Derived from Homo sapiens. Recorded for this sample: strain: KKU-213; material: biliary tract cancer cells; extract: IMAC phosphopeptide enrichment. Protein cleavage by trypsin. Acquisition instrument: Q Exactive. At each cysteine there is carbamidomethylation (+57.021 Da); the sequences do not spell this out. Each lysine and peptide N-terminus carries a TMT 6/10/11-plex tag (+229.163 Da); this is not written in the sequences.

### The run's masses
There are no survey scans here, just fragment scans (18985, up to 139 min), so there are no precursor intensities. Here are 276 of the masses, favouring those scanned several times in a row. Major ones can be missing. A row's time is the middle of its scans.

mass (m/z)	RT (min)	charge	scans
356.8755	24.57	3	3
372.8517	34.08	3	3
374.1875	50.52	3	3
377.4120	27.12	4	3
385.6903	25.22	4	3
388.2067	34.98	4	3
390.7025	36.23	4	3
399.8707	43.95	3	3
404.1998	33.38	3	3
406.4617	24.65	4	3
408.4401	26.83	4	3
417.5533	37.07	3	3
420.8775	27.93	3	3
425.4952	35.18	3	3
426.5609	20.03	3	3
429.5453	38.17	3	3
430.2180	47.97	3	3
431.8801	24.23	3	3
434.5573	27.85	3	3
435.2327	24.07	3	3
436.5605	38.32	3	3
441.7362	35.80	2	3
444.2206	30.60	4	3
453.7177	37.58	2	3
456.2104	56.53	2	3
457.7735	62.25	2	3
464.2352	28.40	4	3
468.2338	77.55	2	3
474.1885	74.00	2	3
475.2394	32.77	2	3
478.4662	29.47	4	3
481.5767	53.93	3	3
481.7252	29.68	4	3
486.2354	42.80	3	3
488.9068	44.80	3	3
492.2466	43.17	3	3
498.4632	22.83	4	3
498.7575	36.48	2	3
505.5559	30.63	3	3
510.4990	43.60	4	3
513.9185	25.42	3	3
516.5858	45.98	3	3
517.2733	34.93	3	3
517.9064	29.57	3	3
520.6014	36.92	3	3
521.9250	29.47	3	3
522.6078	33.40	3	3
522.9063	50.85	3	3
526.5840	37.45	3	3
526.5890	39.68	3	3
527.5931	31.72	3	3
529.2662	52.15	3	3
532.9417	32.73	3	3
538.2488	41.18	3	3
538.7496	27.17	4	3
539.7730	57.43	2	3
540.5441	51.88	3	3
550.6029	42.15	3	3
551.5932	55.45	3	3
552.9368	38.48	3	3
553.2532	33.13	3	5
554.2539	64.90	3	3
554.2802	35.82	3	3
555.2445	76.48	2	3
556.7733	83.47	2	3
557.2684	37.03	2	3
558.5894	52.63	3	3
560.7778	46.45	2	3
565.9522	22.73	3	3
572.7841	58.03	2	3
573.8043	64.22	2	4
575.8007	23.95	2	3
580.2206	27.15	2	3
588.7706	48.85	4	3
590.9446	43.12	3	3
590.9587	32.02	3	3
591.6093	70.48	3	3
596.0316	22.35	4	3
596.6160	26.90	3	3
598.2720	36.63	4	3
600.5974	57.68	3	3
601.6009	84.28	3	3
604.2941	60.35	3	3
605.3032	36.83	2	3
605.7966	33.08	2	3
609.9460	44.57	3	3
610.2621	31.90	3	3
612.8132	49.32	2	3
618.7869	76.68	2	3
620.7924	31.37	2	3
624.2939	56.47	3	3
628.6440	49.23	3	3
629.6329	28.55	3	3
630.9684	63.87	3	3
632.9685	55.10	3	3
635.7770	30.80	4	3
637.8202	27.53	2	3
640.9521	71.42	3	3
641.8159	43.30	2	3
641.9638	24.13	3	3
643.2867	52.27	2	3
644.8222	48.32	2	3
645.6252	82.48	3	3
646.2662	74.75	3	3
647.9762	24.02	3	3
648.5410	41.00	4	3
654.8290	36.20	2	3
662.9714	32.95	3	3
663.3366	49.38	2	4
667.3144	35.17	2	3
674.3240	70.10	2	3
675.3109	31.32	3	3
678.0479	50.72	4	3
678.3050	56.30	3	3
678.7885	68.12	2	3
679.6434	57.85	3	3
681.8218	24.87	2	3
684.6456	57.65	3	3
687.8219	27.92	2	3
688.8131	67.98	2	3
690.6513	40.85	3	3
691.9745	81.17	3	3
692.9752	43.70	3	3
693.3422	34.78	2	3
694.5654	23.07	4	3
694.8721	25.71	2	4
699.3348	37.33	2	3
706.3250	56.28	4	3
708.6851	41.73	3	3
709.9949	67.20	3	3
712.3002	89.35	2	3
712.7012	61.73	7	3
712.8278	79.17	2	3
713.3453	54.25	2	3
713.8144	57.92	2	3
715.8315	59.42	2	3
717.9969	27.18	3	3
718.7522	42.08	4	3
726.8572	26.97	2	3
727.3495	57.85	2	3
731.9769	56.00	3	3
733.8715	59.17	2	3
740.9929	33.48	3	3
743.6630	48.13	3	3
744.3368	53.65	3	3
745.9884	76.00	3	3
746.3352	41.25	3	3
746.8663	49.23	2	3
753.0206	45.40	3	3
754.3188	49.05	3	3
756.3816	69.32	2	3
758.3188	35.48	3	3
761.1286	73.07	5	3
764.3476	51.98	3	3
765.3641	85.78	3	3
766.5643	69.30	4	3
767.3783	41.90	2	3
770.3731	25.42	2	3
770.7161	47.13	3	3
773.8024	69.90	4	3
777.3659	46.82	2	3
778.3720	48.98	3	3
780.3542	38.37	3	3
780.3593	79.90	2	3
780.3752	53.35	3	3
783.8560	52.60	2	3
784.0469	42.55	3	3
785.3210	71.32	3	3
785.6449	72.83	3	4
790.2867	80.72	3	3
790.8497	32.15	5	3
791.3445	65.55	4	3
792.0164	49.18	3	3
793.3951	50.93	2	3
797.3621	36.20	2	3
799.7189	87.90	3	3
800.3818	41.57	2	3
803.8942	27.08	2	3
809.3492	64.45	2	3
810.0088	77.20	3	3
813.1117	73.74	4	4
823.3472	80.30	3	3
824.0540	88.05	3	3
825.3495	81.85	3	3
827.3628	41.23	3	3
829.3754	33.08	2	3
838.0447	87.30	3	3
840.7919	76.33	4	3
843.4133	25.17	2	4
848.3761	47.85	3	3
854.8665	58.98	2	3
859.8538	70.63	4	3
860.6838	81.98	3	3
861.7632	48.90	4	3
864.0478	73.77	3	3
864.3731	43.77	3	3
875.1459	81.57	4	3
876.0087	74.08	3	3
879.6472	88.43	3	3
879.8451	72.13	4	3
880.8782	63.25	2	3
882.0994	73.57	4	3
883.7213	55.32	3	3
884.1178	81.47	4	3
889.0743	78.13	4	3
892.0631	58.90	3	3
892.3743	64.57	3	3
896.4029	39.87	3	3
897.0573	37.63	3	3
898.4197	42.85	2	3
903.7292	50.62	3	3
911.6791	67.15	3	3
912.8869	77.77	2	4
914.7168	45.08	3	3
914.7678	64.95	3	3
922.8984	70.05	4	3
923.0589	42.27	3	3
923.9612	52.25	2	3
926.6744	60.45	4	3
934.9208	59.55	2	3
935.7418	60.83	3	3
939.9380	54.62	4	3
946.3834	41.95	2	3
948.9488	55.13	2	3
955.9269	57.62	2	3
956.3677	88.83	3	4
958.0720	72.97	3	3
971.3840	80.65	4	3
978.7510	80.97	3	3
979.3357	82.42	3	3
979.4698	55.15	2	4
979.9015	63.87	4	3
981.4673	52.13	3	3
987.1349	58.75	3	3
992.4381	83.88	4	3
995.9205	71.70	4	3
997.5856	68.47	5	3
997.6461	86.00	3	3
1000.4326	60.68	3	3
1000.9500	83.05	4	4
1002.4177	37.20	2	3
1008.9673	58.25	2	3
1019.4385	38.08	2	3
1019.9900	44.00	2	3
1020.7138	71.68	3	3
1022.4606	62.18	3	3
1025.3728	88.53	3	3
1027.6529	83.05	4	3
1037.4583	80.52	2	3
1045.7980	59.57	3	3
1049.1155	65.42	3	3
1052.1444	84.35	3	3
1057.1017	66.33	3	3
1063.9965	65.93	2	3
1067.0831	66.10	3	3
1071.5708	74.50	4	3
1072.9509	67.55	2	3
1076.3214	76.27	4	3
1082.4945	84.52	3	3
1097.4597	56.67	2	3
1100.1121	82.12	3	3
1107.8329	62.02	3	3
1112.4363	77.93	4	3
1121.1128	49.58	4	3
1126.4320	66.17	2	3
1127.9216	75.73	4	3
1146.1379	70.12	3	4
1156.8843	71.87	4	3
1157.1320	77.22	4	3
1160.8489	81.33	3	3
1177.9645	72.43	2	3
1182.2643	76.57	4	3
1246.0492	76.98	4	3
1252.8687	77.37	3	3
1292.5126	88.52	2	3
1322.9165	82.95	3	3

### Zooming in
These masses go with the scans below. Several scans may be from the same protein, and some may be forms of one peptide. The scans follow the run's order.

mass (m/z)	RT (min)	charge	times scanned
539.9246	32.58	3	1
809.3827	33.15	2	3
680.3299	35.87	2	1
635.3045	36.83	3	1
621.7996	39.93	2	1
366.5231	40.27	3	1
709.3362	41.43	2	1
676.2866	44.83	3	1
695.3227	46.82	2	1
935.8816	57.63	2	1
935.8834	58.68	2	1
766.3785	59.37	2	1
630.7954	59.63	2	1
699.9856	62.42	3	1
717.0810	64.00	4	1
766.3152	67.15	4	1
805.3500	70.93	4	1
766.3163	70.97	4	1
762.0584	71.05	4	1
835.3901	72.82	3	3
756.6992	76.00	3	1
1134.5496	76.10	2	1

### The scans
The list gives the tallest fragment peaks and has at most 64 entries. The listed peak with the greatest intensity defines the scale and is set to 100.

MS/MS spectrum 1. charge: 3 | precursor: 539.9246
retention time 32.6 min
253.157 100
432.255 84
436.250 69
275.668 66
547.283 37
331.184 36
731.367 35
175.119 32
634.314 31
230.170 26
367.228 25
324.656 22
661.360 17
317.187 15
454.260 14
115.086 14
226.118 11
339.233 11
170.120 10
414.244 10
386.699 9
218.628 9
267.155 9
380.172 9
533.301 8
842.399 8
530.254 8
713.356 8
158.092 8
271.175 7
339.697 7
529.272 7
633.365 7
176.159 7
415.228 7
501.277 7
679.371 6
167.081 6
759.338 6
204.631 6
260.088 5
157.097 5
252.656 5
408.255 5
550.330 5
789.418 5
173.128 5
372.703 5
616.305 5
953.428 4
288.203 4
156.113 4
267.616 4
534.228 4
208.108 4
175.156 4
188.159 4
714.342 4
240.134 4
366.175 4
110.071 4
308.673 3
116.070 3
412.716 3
Interpretation: HS(+79.97)PQQPSN(+0.98)GSLR, 0.90
Protein: Tight junction protein 1 (TJP1, Q07157)
Fragment ions: 110.071 is immonium H; 158.092 is y(1)-NH3; 175.119 is y(1); 218.628 is b(2)-H3PO4²⁺; 226.118 is int PQ; 230.170 is whole tag; 260.088 is int SN(+0.98)G; 267.155 is b(3)-H3PO4²⁺; 267.616 is b(2)²⁺; 271.175 is y(2)-NH3; 288.203 is y(2); 331.184 is b(4)-H3PO4²⁺; 339.233 is a(1); 367.228 is b(1); 380.172 is b(4)²⁺; 414.244 is y(4)-H2O; 415.228 is y(4)-NH3; 432.255 is y(4); 436.250 is b(2)-H3PO4; 529.272 is y(5)-H2O; 530.254 is y(5)-NH3; 533.301 is b(3)-H3PO4; 534.228 is b(2); 547.283 is y(5); 616.305 is y(6)-H2O; 634.314 is y(6); 661.360 is b(4)-H3PO4; 713.356 is y(7)-H2O; 714.342 is y(7)-NH3; 731.367 is y(7); 759.338 is b(4); 789.418 is b(5)-H3PO4; 842.399 is y(8)-NH3

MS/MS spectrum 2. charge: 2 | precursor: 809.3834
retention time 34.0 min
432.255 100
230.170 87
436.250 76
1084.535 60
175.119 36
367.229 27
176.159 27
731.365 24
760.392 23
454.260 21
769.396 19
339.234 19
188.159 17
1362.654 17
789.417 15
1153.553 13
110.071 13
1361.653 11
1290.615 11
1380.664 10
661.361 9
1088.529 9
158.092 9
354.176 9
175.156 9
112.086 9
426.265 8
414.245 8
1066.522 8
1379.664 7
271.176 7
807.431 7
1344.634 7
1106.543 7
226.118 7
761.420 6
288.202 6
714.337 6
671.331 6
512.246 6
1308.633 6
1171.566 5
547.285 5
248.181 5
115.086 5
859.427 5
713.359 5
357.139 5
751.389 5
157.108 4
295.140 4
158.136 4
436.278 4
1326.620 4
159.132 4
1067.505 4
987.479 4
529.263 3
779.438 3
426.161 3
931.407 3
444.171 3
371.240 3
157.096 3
The same neutral mass as scan 1, at another charge. A modification may sit on another residue here, which would move the fragments between the two sites. The peaks in common include that scan's b(1), y(1), y(2), y(4) and y(5).
Interpretation: HSPQQPS(+79.97)N(+0.98)GSLR, 0.70
Protein: Tight junction protein 1 (TJP1, Q07157), if the peptide is right
Fragment ions: 110.071 is immonium H; 112.086 is immonium R-NH3; 157.108 is y(1)-H2O; 158.092 is y(1)-NH3; 175.119 is y(1); 226.118 is int PQ; 230.170 is whole tag; 271.176 is y(2)-NH3; 288.202 is y(2); 339.234 is a(1); 354.176 is int PQQ; 367.229 is b(1); 414.245 is y(4)-H2O; 426.265 is a(2); 432.255 is y(4); 436.250 is b(2)-H2O; 454.260 is b(2); 547.285 is y(5); 661.361 is b(4)-H2O; 713.359 is y(7)-H3PO4; 760.392 is parent-H3PO4²⁺; 779.438 is a(5); 789.417 is b(5)-H2O; 807.431 is b(5); 1066.522 is y(10)-H3PO4; 1088.529 is b(8)-H3PO4; 1153.553 is y(11)-H3PO4

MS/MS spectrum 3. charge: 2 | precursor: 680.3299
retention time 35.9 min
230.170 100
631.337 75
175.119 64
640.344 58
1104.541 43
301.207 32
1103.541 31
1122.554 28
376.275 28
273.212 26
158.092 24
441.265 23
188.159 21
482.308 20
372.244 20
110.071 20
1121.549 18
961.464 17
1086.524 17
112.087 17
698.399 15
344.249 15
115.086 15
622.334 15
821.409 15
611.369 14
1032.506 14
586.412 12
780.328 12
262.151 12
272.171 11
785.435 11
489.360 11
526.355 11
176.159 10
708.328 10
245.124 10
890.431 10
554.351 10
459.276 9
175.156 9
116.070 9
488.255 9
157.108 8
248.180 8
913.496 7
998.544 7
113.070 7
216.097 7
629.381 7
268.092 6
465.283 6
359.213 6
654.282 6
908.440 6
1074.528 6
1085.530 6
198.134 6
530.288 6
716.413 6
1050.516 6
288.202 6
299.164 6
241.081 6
Interpretation: AAS(+79.97)LGSSQSSR, 0.95
Protein: Isoform 5 of Calpastatin (CAST, P20810-5)
Fragment ions: 112.087 is immonium R-NH3; 157.108 is y(1)-H2O; 158.092 is y(1)-NH3; 175.119 is y(1); 230.170 is whole tag; 245.124 is y(2)-NH3; 262.151 is y(2); 273.212 is a(1); 301.207 is b(1); 344.249 is a(2); 372.244 is b(2); 441.265 is b(3)-H3PO4; 554.351 is b(4)-H3PO4; 611.369 is b(5)-H3PO4; 631.337 is parent-H3PO4²⁺; 698.399 is b(6)-H3PO4; 708.328 is y(7); 785.435 is b(7)-H3PO4; 821.409 is y(8); 890.431 is y(9)-H3PO4; 913.496 is b(8)-H3PO4; 961.464 is y(10)-H3PO4

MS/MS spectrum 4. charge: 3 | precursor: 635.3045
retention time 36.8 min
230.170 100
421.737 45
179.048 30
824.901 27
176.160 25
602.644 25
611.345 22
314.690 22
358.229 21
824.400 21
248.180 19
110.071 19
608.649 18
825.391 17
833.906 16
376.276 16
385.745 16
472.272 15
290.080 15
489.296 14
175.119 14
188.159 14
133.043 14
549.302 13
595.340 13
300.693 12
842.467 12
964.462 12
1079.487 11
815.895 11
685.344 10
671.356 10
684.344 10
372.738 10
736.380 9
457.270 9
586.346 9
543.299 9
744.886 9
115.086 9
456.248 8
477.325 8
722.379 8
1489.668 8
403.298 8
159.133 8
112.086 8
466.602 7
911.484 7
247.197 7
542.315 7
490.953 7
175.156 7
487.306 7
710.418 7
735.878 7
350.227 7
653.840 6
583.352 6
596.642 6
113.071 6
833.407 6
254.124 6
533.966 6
Interpretation: QNRVDS(+79.97)KETEC, 0.85 / QNRVDSKET(+79.97)EC, 0.10
The peaks do not settle the modification site.
Protein: Disintegrin and metalloproteinase domain-containing protein 17 (ADAM17, P78536)
Fragment ions (top candidate): 112.086 is immonium R-NH3; 133.043 is immonium C(cam); 179.048 is y(1); 230.170 is whole tag; 290.080 is y(2)-H2O; 314.690 is b(3)²⁺; 358.229 is b(1); 421.737 is b(5)²⁺; 456.248 is b(6)-H3PO4²⁺; 472.272 is b(2); 602.644 is parent-H3PO4³⁺; 611.345 is b(3)-NH3; 710.418 is b(4)-NH3; 842.467 is b(5); 911.484 is b(6)-H3PO4; 964.462 is y(6)-H3PO4; 1079.487 is y(7)-H3PO4

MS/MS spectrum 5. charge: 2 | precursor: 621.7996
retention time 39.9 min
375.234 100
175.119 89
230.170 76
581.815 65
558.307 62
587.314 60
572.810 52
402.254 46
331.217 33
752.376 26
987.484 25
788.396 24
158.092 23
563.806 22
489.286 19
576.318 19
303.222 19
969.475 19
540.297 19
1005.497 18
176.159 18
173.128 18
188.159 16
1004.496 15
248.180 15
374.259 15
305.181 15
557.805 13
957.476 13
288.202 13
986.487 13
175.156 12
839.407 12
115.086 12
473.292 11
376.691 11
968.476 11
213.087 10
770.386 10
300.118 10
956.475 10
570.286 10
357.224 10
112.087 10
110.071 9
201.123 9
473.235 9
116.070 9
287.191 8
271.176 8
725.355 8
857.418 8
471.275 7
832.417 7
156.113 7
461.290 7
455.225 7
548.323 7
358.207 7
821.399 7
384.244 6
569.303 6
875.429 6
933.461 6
Interpretation: TASS(+79.97)PDSLR, 0.98
Protein: Plexin-A1 (PLXNA1, Q9UIW2) (or a close relative)
Fragment ions: 112.087 is immonium R-NH3; 158.092 is y(1)-NH3; 173.128 is int SL-CO; 175.119 is y(1); 201.123 is int SL; 213.087 is int PD; 230.170 is whole tag; 271.176 is y(2)-NH3; 288.202 is y(2); 300.118 is int PDS; 303.222 is a(1); 331.217 is b(1); 357.224 is y(3)-H2O; 358.207 is y(3)-NH3; 374.259 is a(2); 375.234 is y(3); 384.244 is b(2)-H2O; 402.254 is b(2); 461.290 is a(3); 471.275 is b(3)-H2O; 473.235 is y(4)-NH3; 489.286 is b(3); 558.307 is b(4)-H3PO4; 569.303 is y(5)-H2O; 570.286 is y(5)-NH3; 572.810 is parent-H3PO4²⁺; 587.314 is y(5); 770.386 is b(6)-H3PO4; 857.418 is b(7)-H3PO4

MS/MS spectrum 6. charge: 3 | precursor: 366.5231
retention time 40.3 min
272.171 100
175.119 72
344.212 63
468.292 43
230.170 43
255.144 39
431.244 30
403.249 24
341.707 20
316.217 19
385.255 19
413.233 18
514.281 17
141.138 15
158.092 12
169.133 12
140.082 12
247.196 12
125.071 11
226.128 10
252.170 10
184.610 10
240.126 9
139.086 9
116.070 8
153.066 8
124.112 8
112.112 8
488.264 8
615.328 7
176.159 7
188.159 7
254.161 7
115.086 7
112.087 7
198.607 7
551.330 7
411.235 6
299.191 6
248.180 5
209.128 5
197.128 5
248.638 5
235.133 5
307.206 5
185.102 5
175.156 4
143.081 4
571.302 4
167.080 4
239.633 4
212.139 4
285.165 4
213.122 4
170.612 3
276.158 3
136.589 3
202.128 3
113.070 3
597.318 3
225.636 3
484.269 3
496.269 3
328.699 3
Interpretation: NSTT(+79.97)LPR, 0.90 / NST(+79.97)TLPR, 0.05
The peaks do not settle the modification site.
Protein: Vasodilator-stimulated phosphoprotein (VASP, P50552)
Fragment ions (top candidate): 112.087 is immonium R-NH3; 136.589 is y(2)²⁺; 158.092 is y(1)-NH3; 175.119 is y(1); 230.170 is whole tag; 254.161 is y(2)-H2O; 255.144 is y(2)-NH3; 272.171 is y(2); 316.217 is a(1); 344.212 is b(1); 385.255 is y(3); 403.249 is a(2); 413.233 is b(2)-H2O; 431.244 is b(2); 468.292 is y(4)-H3PO4; 514.281 is b(3)-H2O; 615.328 is b(4)-H3PO4

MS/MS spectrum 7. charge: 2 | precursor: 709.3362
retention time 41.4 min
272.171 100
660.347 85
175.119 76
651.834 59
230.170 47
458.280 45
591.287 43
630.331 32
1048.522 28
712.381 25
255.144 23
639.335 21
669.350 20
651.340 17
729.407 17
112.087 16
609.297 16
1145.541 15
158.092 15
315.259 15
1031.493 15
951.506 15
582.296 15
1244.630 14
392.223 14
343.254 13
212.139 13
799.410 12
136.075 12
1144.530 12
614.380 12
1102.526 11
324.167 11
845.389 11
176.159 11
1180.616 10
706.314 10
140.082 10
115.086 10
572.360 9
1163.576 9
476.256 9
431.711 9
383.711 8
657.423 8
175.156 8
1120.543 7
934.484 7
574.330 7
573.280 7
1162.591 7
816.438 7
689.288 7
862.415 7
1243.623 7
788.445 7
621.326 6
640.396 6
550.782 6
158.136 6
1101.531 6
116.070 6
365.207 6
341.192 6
Interpretation: IDRDSYS(+79.97)PR, 0.99
Protein: Protein SCAF11 (SCAF11, Q99590)
Fragment ions: 112.087 is immonium R-NH3; 136.075 is immonium Y; 158.092 is y(1)-NH3; 175.119 is y(1); 230.170 is whole tag; 255.144 is y(2)-NH3; 272.171 is y(2); 315.259 is a(1); 341.192 is y(3)-H3PO4; 343.254 is b(1); 365.207 is b(4)²⁺; 431.711 is y(7)-H3PO4²⁺; 458.280 is b(2); 591.287 is y(5)-H3PO4; 614.380 is b(3); 660.347 is parent-H3PO4²⁺; 706.314 is y(6)-H3PO4; 712.381 is b(4)-NH3; 729.407 is b(4); 788.445 is a(5); 799.410 is b(5)-NH3; 816.438 is b(5); 862.415 is y(7)-H3PO4; 1048.522 is b(7)-H3PO4

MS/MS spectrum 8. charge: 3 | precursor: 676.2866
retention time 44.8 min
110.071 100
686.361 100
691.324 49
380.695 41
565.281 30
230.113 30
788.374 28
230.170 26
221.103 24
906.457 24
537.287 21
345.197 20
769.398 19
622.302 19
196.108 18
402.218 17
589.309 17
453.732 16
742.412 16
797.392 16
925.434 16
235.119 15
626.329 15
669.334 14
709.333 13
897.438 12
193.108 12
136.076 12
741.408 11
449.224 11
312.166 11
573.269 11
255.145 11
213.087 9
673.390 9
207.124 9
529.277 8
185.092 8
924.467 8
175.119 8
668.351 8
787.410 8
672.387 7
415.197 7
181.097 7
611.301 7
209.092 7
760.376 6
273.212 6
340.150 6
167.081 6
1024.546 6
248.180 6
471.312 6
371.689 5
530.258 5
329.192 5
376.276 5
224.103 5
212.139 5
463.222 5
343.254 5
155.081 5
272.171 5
Interpretation: DGYGS(+79.97)PHHT(+79.97)PPYGPR, 0.99
Protein: M-phase-specific PLK1-interacting protein (MPLKIP, Q8TAP9)
Fragment ions: 110.071 is immonium H; 136.076 is immonium Y; 155.081 is int GP; 175.119 is y(1); 207.124 is int PH-CO; 230.170 is whole tag; 235.119 is int PH; 255.145 is y(2)-NH3; 272.171 is y(2); 312.166 is y(3)-NH3; 329.192 is y(3); 345.197 is b(1); 402.218 is b(2); 415.197 is int PPYG; 453.732 is y(8)-H3PO4²⁺; 463.222 is b(7)-H3PO4²⁺; 537.287 is a(3); 565.281 is b(3); 589.309 is y(5); 622.302 is b(4); 669.334 is y(6)-NH3; 686.361 is y(6); 691.324 is b(5)-H3PO4; 769.398 is y(7)-H3PO4; 788.374 is b(6)-H3PO4; 906.457 is y(8)-H3PO4; 925.434 is b(7)-H3PO4

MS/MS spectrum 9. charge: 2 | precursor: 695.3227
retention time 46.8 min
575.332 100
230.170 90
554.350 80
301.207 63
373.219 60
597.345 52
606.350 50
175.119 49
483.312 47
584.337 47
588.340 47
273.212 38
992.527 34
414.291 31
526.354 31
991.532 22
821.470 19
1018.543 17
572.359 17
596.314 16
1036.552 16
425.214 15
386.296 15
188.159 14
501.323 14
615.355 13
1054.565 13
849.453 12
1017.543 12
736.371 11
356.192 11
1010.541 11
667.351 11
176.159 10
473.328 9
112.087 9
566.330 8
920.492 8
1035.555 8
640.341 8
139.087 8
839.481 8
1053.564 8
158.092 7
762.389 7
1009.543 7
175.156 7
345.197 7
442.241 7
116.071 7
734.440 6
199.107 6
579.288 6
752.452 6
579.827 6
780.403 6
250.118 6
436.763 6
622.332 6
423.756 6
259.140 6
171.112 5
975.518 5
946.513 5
Interpretation: AISAPT(+79.97)S(+79.97)PTR, 0.80 / AIS(+79.97)APTS(+79.97)PTR, 0.20
The peaks do not settle the modification site.
Protein: Mitochondrial dynamics protein MIEF1 (MIEF1, Q9NQG6)
Fragment ions (top candidate): 112.087 is immonium R-NH3; 158.092 is y(1)-NH3; 175.119 is y(1); 230.170 is whole tag; 259.140 is y(2)-NH3; 273.212 is a(1); 301.207 is b(1); 356.192 is y(3)-NH3; 373.219 is y(3); 386.296 is a(2); 414.291 is b(2); 442.241 is y(4)-H3PO4; 473.328 is a(3); 483.312 is b(3)-H2O; 501.323 is b(3); 554.350 is b(4)-H2O; 572.359 is b(4); 752.452 is b(6)-H3PO4

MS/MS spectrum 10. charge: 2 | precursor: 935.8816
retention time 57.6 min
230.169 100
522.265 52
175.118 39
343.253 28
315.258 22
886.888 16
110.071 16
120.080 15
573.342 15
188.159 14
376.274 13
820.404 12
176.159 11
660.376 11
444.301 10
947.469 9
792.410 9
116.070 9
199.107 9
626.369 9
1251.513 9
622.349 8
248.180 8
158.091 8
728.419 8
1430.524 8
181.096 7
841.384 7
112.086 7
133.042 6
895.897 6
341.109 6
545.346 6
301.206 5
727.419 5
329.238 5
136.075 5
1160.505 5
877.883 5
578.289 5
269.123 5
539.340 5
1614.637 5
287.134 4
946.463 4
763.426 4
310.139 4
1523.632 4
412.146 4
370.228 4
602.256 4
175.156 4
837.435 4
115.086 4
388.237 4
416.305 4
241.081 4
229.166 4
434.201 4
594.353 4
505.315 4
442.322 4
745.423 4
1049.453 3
Interpretation: LTESCCS(+79.97)SDAFER, 0.75 / LTESCCSS(+79.97)DAFER, 0.20
The peaks do not settle the modification site.
Protein: TATA element modulatory factor (TMF1, P82094)
Fragment ions (top candidate): 112.086 is immonium R-NH3; 120.080 is immonium F; 133.042 is immonium C(cam); 158.091 is y(1)-NH3; 175.118 is y(1); 230.169 is whole tag; 287.134 is y(2)-NH3; 315.258 is a(1); 343.253 is b(1); 416.305 is a(2); 434.201 is y(3)-NH3; 444.301 is b(2); 522.265 is y(4); 545.346 is a(3); 573.342 is b(3); 660.376 is b(4); 792.410 is a(5); 820.404 is b(5); 886.888 is parent-H3PO4²⁺; 1049.453 is b(7)-H3PO4; 1251.513 is b(9)-H3PO4; 1430.524 is y(12)-H3PO4

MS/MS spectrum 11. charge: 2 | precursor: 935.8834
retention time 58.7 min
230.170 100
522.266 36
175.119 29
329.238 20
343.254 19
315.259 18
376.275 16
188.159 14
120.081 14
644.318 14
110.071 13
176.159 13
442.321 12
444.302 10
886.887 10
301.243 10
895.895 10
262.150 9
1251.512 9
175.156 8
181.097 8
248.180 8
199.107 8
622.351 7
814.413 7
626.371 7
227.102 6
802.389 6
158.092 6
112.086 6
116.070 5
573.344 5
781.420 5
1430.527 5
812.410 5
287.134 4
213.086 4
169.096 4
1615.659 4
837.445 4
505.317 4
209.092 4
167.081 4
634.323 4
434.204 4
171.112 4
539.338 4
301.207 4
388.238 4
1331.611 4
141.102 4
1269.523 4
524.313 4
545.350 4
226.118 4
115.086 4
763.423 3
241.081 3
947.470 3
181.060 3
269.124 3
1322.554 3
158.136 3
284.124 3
Interpretation: LTES(+79.97)CCSSDAFER, 0.65 / LTESCCS(+79.97)SDAFER, 0.25 / LTESCCSS(+79.97)DAFER, 0.10
The peaks do not settle the modification site.
Protein: TATA element modulatory factor (TMF1, P82094)
Fragment ions (top candidate): 112.086 is immonium R-NH3; 120.081 is immonium F; 158.092 is y(1)-NH3; 175.119 is y(1); 230.170 is whole tag; 287.134 is y(2)-NH3; 315.259 is a(1); 343.254 is b(1); 434.204 is y(3)-NH3; 444.302 is b(2); 522.266 is y(4); 545.350 is a(3); 573.344 is b(3); 802.389 is b(5)-H3PO4; 886.887 is parent-H3PO4²⁺; 1251.512 is b(9)-H3PO4; 1322.554 is b(10)-H3PO4; 1430.527 is y(12)-H3PO4

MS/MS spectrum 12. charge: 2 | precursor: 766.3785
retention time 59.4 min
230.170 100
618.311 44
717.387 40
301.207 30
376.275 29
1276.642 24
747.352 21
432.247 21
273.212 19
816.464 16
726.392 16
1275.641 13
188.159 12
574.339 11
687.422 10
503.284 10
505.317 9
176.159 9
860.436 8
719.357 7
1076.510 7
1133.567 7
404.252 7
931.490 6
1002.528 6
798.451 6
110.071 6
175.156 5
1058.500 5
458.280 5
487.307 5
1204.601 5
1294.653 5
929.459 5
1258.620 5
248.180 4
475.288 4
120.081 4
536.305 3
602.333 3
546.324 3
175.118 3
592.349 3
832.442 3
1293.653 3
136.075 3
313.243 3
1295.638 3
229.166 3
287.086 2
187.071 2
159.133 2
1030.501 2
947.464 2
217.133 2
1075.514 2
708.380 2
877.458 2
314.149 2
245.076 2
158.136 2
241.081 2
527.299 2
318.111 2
Interpretation: AMADELS(+79.97)EK, 0.99
Protein: Caveolin-1 (CAV1, Q03135)
Fragment ions: 187.071 is int AD; 230.170 is whole tag; 245.076 is int DE; 273.212 is a(1); 301.207 is b(1); 318.111 is int MAD; 376.275 is y(1); 404.252 is a(2); 432.247 is b(2); 475.288 is a(3); 487.307 is y(2)-H2O; 503.284 is b(3); 505.317 is y(2); 574.339 is y(3)-H3PO4; 618.311 is b(4); 687.422 is y(4)-H3PO4; 717.387 is parent-H3PO4²⁺; 719.357 is a(5); 747.352 is b(5); 816.464 is y(5)-H3PO4; 832.442 is a(6); 860.436 is b(6); 929.459 is b(7)-H3PO4; 931.490 is y(6)-H3PO4; 1002.528 is y(7)-H3PO4; 1058.500 is b(8)-H3PO4; 1133.567 is y(8)-H3PO4

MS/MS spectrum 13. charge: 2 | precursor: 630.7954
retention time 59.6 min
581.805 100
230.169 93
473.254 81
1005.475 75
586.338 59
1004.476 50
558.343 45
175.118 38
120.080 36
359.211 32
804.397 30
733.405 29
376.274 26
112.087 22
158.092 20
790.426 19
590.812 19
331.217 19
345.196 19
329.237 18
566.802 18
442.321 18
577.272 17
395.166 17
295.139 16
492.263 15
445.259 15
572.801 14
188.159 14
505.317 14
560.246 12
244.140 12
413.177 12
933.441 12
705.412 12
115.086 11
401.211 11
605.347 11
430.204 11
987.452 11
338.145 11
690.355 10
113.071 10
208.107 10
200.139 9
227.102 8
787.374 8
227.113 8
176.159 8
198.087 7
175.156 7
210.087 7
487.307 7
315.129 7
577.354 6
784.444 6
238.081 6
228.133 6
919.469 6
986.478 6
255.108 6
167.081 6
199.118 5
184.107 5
Interpretation: ENIFGES(+79.97)R, 0.99
Protein: Protein kinase C delta type (PRKCD, Q05655)
Fragment ions: 112.087 is immonium R-NH3; 120.080 is immonium F; 158.092 is y(1)-NH3; 175.118 is y(1); 200.139 is int NI-CO; 228.133 is int NI; 230.169 is whole tag; 244.140 is y(2)-H3PO4; 331.217 is a(1); 359.211 is b(1); 430.204 is y(4)-H3PO4; 445.259 is a(2); 473.254 is b(2); 558.343 is a(3); 577.272 is y(5)-H3PO4; 581.805 is parent-H3PO4²⁺; 586.338 is b(3); 690.355 is y(6)-H3PO4; 705.412 is a(4); 733.405 is b(4); 790.426 is b(5); 804.397 is y(7)-H3PO4; 919.469 is b(6)

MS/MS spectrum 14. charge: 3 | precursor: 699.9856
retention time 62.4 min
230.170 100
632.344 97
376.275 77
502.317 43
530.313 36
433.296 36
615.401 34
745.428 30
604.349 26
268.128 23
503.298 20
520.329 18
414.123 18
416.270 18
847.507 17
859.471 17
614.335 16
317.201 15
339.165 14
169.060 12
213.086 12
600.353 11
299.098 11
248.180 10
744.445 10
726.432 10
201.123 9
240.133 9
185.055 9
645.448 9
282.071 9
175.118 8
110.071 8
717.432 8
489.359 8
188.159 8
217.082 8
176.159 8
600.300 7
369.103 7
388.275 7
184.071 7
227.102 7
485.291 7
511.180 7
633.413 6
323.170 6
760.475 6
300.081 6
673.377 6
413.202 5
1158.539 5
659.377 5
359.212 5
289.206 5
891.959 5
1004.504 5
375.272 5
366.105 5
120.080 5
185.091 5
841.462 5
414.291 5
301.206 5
Interpretation: SVSEINS(+79.97)DDELS(+79.97)GK, 0.99
Protein: TATA element modulatory factor (TMF1, P82094)
Fragment ions: 217.082 is int SE; 230.170 is whole tag; 289.206 is a(1); 317.201 is b(1); 376.275 is y(1); 388.275 is a(2); 413.202 is y(5)-NH3²⁺; 416.270 is b(2); 433.296 is y(2); 485.291 is b(3)-H2O; 502.317 is y(3)-H3PO4; 503.298 is b(3); 600.300 is y(3); 604.349 is a(4); 614.335 is b(4)-H2O; 615.401 is y(4)-H3PO4; 632.344 is b(4); 717.432 is a(5); 744.445 is y(5)-H3PO4; 745.428 is b(5); 841.462 is b(6)-H2O; 859.471 is b(6); 1158.539 is b(9)-H3PO4

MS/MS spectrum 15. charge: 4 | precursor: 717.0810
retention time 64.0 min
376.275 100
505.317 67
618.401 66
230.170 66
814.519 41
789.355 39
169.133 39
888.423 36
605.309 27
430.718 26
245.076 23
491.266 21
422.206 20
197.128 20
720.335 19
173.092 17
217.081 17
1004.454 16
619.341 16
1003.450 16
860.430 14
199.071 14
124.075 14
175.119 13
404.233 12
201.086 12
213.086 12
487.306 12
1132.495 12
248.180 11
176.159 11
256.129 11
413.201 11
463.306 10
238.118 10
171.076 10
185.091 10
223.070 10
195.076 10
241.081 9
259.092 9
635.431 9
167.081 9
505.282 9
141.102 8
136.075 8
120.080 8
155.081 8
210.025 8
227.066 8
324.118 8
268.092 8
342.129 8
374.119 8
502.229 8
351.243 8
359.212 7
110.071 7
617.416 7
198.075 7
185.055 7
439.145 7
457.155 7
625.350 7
Interpretation: SSSNDS(+79.97)VDEETAESDTSPVLEK at M+1, 0.98
Protein: Protein SCAF11 (SCAF11, Q99590)
Fragment ions: 155.081 is int TA-H2O; 167.081 is int SP-H2O; 169.133 is int PV-CO; 173.092 is int TA; 185.091 is int SP; 197.128 is int PV; 199.071 is int ES-H2O; 201.086 is int AE; 217.081 is int ES; 227.066 is int DE-H2O; 230.170 is whole tag; 241.081 is int EE-H2O; 245.076 is int DE; 259.092 is int EE; 374.119 is int DEE; 376.275 is y(1); 404.233 is b(2); 487.306 is y(2)-H2O; 491.266 is b(3); 505.317 is y(2); 605.309 is b(4); 618.401 is y(3); 720.335 is b(5); 789.355 is b(6)-H3PO4; 814.519 is y(5); 888.423 is b(7)-H3PO4; 1003.450 is b(8)-H3PO4; 1004.454 is b(8)-H3PO4+i; 1132.495 is b(9)-H3PO4

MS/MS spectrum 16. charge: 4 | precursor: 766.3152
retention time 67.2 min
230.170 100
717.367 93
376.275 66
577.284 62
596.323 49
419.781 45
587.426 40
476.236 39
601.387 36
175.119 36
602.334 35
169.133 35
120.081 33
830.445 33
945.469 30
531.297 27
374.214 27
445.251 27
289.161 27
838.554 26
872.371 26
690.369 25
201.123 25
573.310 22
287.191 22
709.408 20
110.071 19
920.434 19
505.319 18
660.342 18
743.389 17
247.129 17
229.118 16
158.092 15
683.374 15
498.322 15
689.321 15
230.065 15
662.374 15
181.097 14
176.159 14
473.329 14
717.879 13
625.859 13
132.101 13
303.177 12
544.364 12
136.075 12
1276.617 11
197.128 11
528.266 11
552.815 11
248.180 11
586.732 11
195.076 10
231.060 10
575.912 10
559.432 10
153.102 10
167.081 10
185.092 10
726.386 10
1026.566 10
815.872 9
Interpretation: MDTIQEDPS(+79.97)TDS(+79.97)HM(+15.99)DEDGFEK at M+1, 0.35 / MDTIQEDPS(+79.97)T(+79.97)DSHM(+15.99)DEDGFEK at M+1, 0.20 / MDTIQEDPST(+79.97)DS(+79.97)HM(+15.99)DEDGFEK at M+1, 0.15
The peaks do not settle the modification site.
Protein: Disintegrin and metalloproteinase domain-containing protein 17 (ADAM17, P78536), if the peptide is right
Fragment ions (top candidate): 110.071 is immonium H; 120.081 is immonium F; 230.170 is whole tag; 376.275 is y(1); 476.236 is b(2); 505.319 is y(2); 577.284 is b(3); 662.374 is a(4); 690.369 is b(4); 709.408 is y(4)

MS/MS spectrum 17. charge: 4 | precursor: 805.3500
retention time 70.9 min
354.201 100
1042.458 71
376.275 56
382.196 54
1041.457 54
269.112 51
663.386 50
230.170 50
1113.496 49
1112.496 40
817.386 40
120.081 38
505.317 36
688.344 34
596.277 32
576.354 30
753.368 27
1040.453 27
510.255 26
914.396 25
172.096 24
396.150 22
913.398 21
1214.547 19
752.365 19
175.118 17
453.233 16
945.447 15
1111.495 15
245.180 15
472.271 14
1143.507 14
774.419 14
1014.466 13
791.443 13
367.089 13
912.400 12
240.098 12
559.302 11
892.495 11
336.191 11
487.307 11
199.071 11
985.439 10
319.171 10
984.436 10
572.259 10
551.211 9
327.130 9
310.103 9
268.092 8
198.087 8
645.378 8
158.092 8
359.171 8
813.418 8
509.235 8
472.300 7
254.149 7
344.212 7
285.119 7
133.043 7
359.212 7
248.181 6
Interpretation: NQSEEQS(+79.97)EASS(+79.97)EQLDQFTQSAEK, 0.55 / NQSEEQS(+79.97)EAS(+79.97)SEQLDQFTQSAEK, 0.40
The peaks do not settle the modification site.
Protein: Soluble lamin-associated protein of 75 kDa (FAM169A, Q9Y6X4)
Fragment ions (top candidate): 120.081 is immonium F; 230.170 is whole tag; 344.212 is b(1); 376.275 is y(1); 472.271 is b(2); 487.307 is y(2)-H2O; 505.317 is y(2); 559.302 is b(3); 576.354 is y(3); 645.378 is y(4)-H2O; 663.386 is y(4); 688.344 is b(4); 774.419 is y(5)-NH3; 791.443 is y(5); 817.386 is b(5); 892.495 is y(6); 945.447 is b(6); 1014.466 is b(7)-H3PO4; 1143.507 is b(8)-H3PO4; 1214.547 is b(9)-H3PO4

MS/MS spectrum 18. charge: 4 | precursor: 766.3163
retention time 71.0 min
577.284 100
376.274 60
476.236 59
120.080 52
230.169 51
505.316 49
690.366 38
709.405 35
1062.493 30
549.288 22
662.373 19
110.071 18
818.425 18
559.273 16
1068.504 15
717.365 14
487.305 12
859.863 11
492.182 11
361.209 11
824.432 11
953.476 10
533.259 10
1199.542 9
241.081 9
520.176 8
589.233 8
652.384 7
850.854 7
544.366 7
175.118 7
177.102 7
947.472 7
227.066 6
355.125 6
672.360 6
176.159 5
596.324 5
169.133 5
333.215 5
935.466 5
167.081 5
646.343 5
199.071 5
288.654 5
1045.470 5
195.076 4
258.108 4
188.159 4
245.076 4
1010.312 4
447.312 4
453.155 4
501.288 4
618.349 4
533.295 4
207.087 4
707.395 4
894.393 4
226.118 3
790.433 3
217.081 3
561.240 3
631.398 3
Interpretation: MDTIQEDPS(+79.97)TDS(+79.97)HM(+15.99)DEDGFEK at M+1, 0.40 / MDTIQEDPS(+79.97)T(+79.97)DSHM(+15.99)DEDGFEK at M+1, 0.25 / MDTIQEDPST(+79.97)DS(+79.97)HM(+15.99)DEDGFEK at M+1, 0.25
The peaks do not settle the modification site.
Protein: Disintegrin and metalloproteinase domain-containing protein 17 (ADAM17, P78536)
Fragment ions (top candidate): 110.071 is immonium H; 120.080 is immonium F; 199.071 is int DT-H2O; 217.081 is int DT; 227.066 is int ED-H2O; 230.169 is whole tag; 245.076 is int ED; 258.108 is int QE; 333.215 is a(1); 361.209 is b(1); 376.274 is y(1); 476.236 is b(2); 487.305 is y(2)-H2O; 505.316 is y(2); 549.288 is a(3); 559.273 is b(3)-H2O; 577.284 is b(3); 652.384 is y(3); 662.373 is a(4); 672.360 is b(4)-H2O; 690.366 is b(4); 709.405 is y(4); 790.433 is a(5); 818.425 is b(5); 824.432 is y(5); 935.466 is y(6)-H2O; 947.472 is b(6); 953.476 is y(6); 1045.470 is b(7)-NH3; 1062.493 is b(7); 1068.504 is y(7)

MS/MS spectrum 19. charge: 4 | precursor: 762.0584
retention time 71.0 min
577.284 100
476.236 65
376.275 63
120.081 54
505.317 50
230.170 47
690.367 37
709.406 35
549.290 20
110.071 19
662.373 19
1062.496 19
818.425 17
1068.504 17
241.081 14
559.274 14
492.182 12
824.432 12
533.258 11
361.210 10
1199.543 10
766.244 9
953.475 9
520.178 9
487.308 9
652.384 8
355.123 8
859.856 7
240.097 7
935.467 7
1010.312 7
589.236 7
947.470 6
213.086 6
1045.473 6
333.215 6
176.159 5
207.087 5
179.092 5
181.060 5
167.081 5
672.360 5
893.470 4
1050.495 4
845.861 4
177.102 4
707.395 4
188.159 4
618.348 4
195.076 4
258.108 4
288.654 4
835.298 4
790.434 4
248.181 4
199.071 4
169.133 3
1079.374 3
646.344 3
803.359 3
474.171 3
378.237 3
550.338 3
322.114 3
Interpretation: MDTIQEDPS(+79.97)TDS(+79.97)HMDEDGFEK, 0.40 / MDTIQEDPS(+79.97)T(+79.97)DSHMDEDGFEK, 0.30 / MDTIQEDPST(+79.97)DS(+79.97)HMDEDGFEK, 0.25
The peaks do not settle the modification site.
Protein: Disintegrin and metalloproteinase domain-containing protein 17 (ADAM17, P78536)
Fragment ions (top candidate): 110.071 is immonium H; 120.081 is immonium F; 213.086 is int DP; 230.170 is whole tag; 240.097 is int QE-H2O; 258.108 is int QE; 333.215 is a(1); 361.210 is b(1); 376.275 is y(1); 476.236 is b(2); 487.308 is y(2)-H2O; 505.317 is y(2); 549.290 is a(3); 559.274 is b(3)-H2O; 577.284 is b(3); 652.384 is y(3); 662.373 is a(4); 672.360 is b(4)-H2O; 690.367 is b(4); 709.406 is y(4); 790.434 is a(5); 818.425 is b(5); 824.432 is y(5); 935.467 is y(6)-H2O; 947.470 is b(6); 953.475 is y(6); 1045.473 is b(7)-NH3; 1050.495 is y(7)-H2O; 1062.496 is b(7); 1068.504 is y(7); 1199.543 is y(8)

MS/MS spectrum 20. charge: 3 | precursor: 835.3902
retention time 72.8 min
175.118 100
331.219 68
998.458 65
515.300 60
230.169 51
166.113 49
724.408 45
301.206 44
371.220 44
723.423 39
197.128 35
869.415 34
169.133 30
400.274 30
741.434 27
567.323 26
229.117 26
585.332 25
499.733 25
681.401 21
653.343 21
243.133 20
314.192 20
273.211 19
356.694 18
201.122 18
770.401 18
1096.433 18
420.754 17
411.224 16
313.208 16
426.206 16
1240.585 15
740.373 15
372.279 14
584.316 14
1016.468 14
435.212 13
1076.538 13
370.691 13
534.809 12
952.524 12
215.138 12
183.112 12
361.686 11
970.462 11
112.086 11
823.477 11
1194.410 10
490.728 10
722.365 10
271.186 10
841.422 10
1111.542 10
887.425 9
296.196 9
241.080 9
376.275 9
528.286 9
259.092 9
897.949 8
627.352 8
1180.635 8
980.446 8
Interpretation: AVDS(+79.97)S(+79.97)SEEIEVEVPVVDRR, 0.45 / AVDS(+79.97)SS(+79.97)EEIEVEVPVVDRR, 0.35 / AVDSS(+79.97)S(+79.97)EEIEVEVPVVDRR, 0.20
The peaks do not settle the modification site.
Protein: Soluble lamin-associated protein of 75 kDa (FAM169A, Q9Y6X4)
Fragment ions (top candidate): 112.086 is immonium R-NH3; 166.113 is y(2)²⁺; 169.133 is int VP-CO; 175.118 is y(1); 197.128 is int VP; 201.122 is int EV-CO; 215.138 is int EI-CO; 229.117 is int EV; 230.169 is whole tag; 241.080 is int EE-H2O; 243.133 is int EI; 259.092 is int EE; 273.211 is a(1); 296.196 is int VPV; 301.206 is b(1); 313.208 is y(2)-H2O; 314.192 is y(2)-NH3; 331.219 is y(2); 371.220 is y(6)²⁺; 372.279 is a(2); 400.274 is b(2); 411.224 is int PVVD; 420.754 is y(7)²⁺; 515.300 is b(3); 528.286 is y(4)-NH3; 534.809 is y(9)²⁺; 567.323 is int PVVDR; 584.316 is b(4)-H3PO4; 627.352 is y(5)-NH3; 723.423 is y(6)-H2O; 724.408 is y(6)-NH3; 741.434 is y(6); 823.477 is y(7)-NH3; 952.524 is y(8)-NH3; 1096.433 is b(8)-H3PO4; 1180.635 is y(10)-NH3; 1194.410 is b(8)

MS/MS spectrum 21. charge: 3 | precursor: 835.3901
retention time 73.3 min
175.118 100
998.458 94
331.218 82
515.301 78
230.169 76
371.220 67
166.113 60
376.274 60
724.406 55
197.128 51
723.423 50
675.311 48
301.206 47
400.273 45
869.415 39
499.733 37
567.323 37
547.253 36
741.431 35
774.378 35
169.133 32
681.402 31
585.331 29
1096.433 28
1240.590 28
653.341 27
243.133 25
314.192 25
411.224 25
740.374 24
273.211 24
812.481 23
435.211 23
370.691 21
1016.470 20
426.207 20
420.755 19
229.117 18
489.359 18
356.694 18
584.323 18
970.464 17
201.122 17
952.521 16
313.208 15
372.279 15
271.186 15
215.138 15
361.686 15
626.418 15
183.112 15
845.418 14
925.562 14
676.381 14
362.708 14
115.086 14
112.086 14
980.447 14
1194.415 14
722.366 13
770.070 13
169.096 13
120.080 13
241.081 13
Interpretation: AVDS(+79.97)S(+79.97)SEEIEVEVPVVDRR, 0.45 / AVDS(+79.97)SS(+79.97)EEIEVEVPVVDRR, 0.35 / AVDSS(+79.97)S(+79.97)EEIEVEVPVVDRR, 0.20
The peaks do not settle the modification site.
Protein: Soluble lamin-associated protein of 75 kDa (FAM169A, Q9Y6X4)
Fragment ions (top candidate): 112.086 is immonium R-NH3; 166.113 is y(2)²⁺; 169.133 is int VP-CO; 175.118 is y(1); 197.128 is int VP; 201.122 is int EV-CO; 215.138 is int EI-CO; 229.117 is int EV; 230.169 is whole tag; 243.133 is int EI; 273.211 is a(1); 301.206 is b(1); 313.208 is y(2)-H2O; 314.192 is y(2)-NH3; 331.218 is y(2); 362.708 is y(6)-NH3²⁺; 371.220 is y(6)²⁺; 372.279 is a(2); 400.273 is b(2); 411.224 is int PVVD; 420.755 is y(7)²⁺; 515.301 is b(3); 567.323 is int PVVDR; 584.323 is b(4)-H3PO4; 723.423 is y(6)-H2O; 724.406 is y(6)-NH3; 741.431 is y(6); 952.521 is y(8)-NH3; 1096.433 is b(8)-H3PO4; 1194.415 is b(8)

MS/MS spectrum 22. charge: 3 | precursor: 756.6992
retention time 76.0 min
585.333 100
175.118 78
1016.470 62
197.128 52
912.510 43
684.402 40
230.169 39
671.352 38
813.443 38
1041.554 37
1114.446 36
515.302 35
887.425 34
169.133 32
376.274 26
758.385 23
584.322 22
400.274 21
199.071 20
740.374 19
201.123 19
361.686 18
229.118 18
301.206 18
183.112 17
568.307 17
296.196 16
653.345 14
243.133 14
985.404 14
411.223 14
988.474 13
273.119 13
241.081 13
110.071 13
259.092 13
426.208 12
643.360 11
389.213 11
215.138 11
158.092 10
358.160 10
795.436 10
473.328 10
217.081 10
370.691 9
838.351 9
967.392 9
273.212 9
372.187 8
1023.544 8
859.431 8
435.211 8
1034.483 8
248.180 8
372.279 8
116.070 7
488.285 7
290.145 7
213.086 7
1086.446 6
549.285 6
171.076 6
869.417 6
Interpretation: AVDS(+79.97)SSEEIEVEVPVVDR, 0.85 / AVDSS(+79.97)SEEIEVEVPVVDR, 0.10
The peaks do not settle the modification site.
Protein: Soluble lamin-associated protein of 75 kDa (FAM169A, Q9Y6X4)
Fragment ions (top candidate): 158.092 is y(1)-NH3; 169.133 is int VP-CO; 175.118 is y(1); 197.128 is int VP; 199.071 is int SE-H2O; 201.123 is int EV-CO; 215.138 is int EI-CO; 217.081 is int SE; 229.118 is int EV; 230.169 is whole tag; 241.081 is int EE-H2O; 243.133 is int EI; 259.092 is int EE; 273.119 is y(2)-NH3; 273.212 is a(1); 290.145 is y(2); 296.196 is int VPV; 301.206 is b(1); 358.160 is int EVE; 372.187 is y(3)-NH3; 372.279 is a(2); 389.213 is y(3); 400.274 is b(2); 411.223 is int PVVD; 488.285 is y(4); 515.302 is b(3); 568.307 is y(5)-NH3; 584.322 is b(4)-H3PO4; 585.333 is y(5); 671.352 is b(5)-H3PO4; 684.402 is y(6); 758.385 is b(6)-H3PO4; 795.436 is y(7)-H2O; 813.443 is y(7); 838.351 is b(6)-H2O; 887.425 is b(7)-H3PO4; 912.510 is y(8); 967.392 is b(7)-H2O; 985.404 is b(7); 1016.470 is b(8)-H3PO4; 1023.544 is y(9)-H2O; 1041.554 is y(9); 1086.446 is a(8); 1114.446 is b(8)

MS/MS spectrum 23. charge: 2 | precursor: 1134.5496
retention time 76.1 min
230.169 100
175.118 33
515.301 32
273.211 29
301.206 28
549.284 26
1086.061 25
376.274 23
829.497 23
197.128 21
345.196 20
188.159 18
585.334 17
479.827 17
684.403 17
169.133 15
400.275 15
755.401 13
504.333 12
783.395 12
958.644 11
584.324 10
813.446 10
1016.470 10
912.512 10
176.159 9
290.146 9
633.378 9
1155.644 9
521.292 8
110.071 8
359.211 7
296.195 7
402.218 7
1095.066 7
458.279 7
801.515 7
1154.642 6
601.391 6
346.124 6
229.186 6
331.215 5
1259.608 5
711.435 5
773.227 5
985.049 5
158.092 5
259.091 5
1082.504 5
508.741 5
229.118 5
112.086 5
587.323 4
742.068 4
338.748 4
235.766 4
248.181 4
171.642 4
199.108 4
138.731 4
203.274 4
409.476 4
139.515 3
The same neutral mass as scan 22, at another charge and at about the same time. Recurring here: scan 22's b(2), b(3), y(1), y(2), y(5), y(6), y(7) and y(8).
Interpretation: AVDS(+79.97)SSEEIEVEVPVVDR, 0.60 / AVDSS(+79.97)SEEIEVEVPVVDR, 0.20 / AVDSSS(+79.97)EEIEVEVPVVDR, 0.20
The peaks do not settle the modification site.
Protein: Soluble lamin-associated protein of 75 kDa (FAM169A, Q9Y6X4)
Fragment ions (top candidate): 112.086 is immonium R-NH3; 158.092 is y(1)-NH3; 175.118 is y(1); 230.169 is whole tag; 273.211 is a(1); 290.146 is y(2); 296.195 is int VPV; 301.206 is b(1); 346.124 is int SEE; 400.275 is b(2); 515.301 is b(3); 584.324 is b(4)-H3PO4; 585.334 is y(5); 684.403 is y(6); 813.446 is y(7); 912.512 is y(8); 1016.470 is b(8)-H3PO4; 1154.642 is y(10); 1155.644 is y(10)+i

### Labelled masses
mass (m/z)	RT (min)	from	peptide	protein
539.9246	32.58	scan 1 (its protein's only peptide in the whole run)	HS(+79.97)PQQPSN(+0.98)GSLR	TJP1 (rests on one peptide)
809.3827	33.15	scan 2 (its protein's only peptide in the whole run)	HSPQQPS(+79.97)N(+0.98)GSLR (uncertain)	TJP1, if the peptide is right (rests on one peptide)
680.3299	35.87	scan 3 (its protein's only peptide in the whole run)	AAS(+79.97)LGSSQSSR	CAST (rests on one peptide)
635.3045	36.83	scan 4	QNRVDS(+79.97)KETEC (site uncertain)	ADAM17
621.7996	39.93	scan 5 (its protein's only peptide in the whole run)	TASS(+79.97)PDSLR	PLXNA1 (or a close relative) (rests on one peptide)
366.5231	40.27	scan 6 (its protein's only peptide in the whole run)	NSTT(+79.97)LPR (site uncertain)	VASP (rests on one peptide)
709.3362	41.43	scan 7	IDRDSYS(+79.97)PR	SCAF11
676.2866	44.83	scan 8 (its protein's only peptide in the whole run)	DGYGS(+79.97)PHHT(+79.97)PPYGPR	MPLKIP (rests on one peptide)
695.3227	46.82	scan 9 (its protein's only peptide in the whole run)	AISAPT(+79.97)S(+79.97)PTR (site uncertain)	MIEF1 (rests on one peptide)
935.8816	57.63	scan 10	LTESCCS(+79.97)SDAFER (site uncertain)	TMF1
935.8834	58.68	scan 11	LTES(+79.97)CCSSDAFER (site uncertain)	TMF1
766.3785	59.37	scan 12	AMADELS(+79.97)EK	CAV1
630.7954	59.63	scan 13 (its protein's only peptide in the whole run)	ENIFGES(+79.97)R	PRKCD (rests on one peptide)
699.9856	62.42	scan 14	SVSEINS(+79.97)DDELS(+79.97)GK	TMF1
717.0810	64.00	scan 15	SSSNDS(+79.97)VDEETAESDTSPVLEK at M+1	SCAF11
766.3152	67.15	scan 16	MDTIQEDPS(+79.97)TDS(+79.97)HM(+15.99)DEDGFEK at M+1 (only a guess)	ADAM17, if the peptide is right
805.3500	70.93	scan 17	NQSEEQS(+79.97)EASS(+79.97)EQLDQFTQSAEK (site uncertain)	FAM169A
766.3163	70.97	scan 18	MDTIQEDPS(+79.97)TDS(+79.97)HM(+15.99)DEDGFEK at M+1 (site uncertain)	ADAM17
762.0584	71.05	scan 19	MDTIQEDPS(+79.97)TDS(+79.97)HMDEDGFEK (site uncertain)	ADAM17
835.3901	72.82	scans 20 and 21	AVDS(+79.97)S(+79.97)SEEIEVEVPVVDRR (site uncertain)	FAM169A
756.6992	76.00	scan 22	AVDS(+79.97)SSEEIEVEVPVVDR (site uncertain)	FAM169A
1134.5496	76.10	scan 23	AVDS(+79.97)SSEEIEVEVPVVDR (site uncertain)	FAM169A

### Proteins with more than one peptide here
- Scans 4, 18 and 19: 2 peptides of Disintegrin and metalloproteinase domain-containing protein 17 (ADAM17, P78536). These scans cover residues 759-779 and 814-824 of its 824 residues. Scan 16 may belong here too.
- Scans 7 and 15: 2 peptides of Protein SCAF11 (SCAF11, Q99590). These scans cover residues 400-421 and 957-965 of its 1463 residues.
- Scans 10, 11 and 14: 2 peptides of TATA element modulatory factor (TMF1, P82094). These scans cover residues 313-325 and 338-351 of its 1093 residues.
- Scans 17, 20, 21, 22 and 23: 3 peptides of Soluble lamin-associated protein of 75 kDa (FAM169A, Q9Y6X4). These scans cover residues 609-650 of its 670 residues.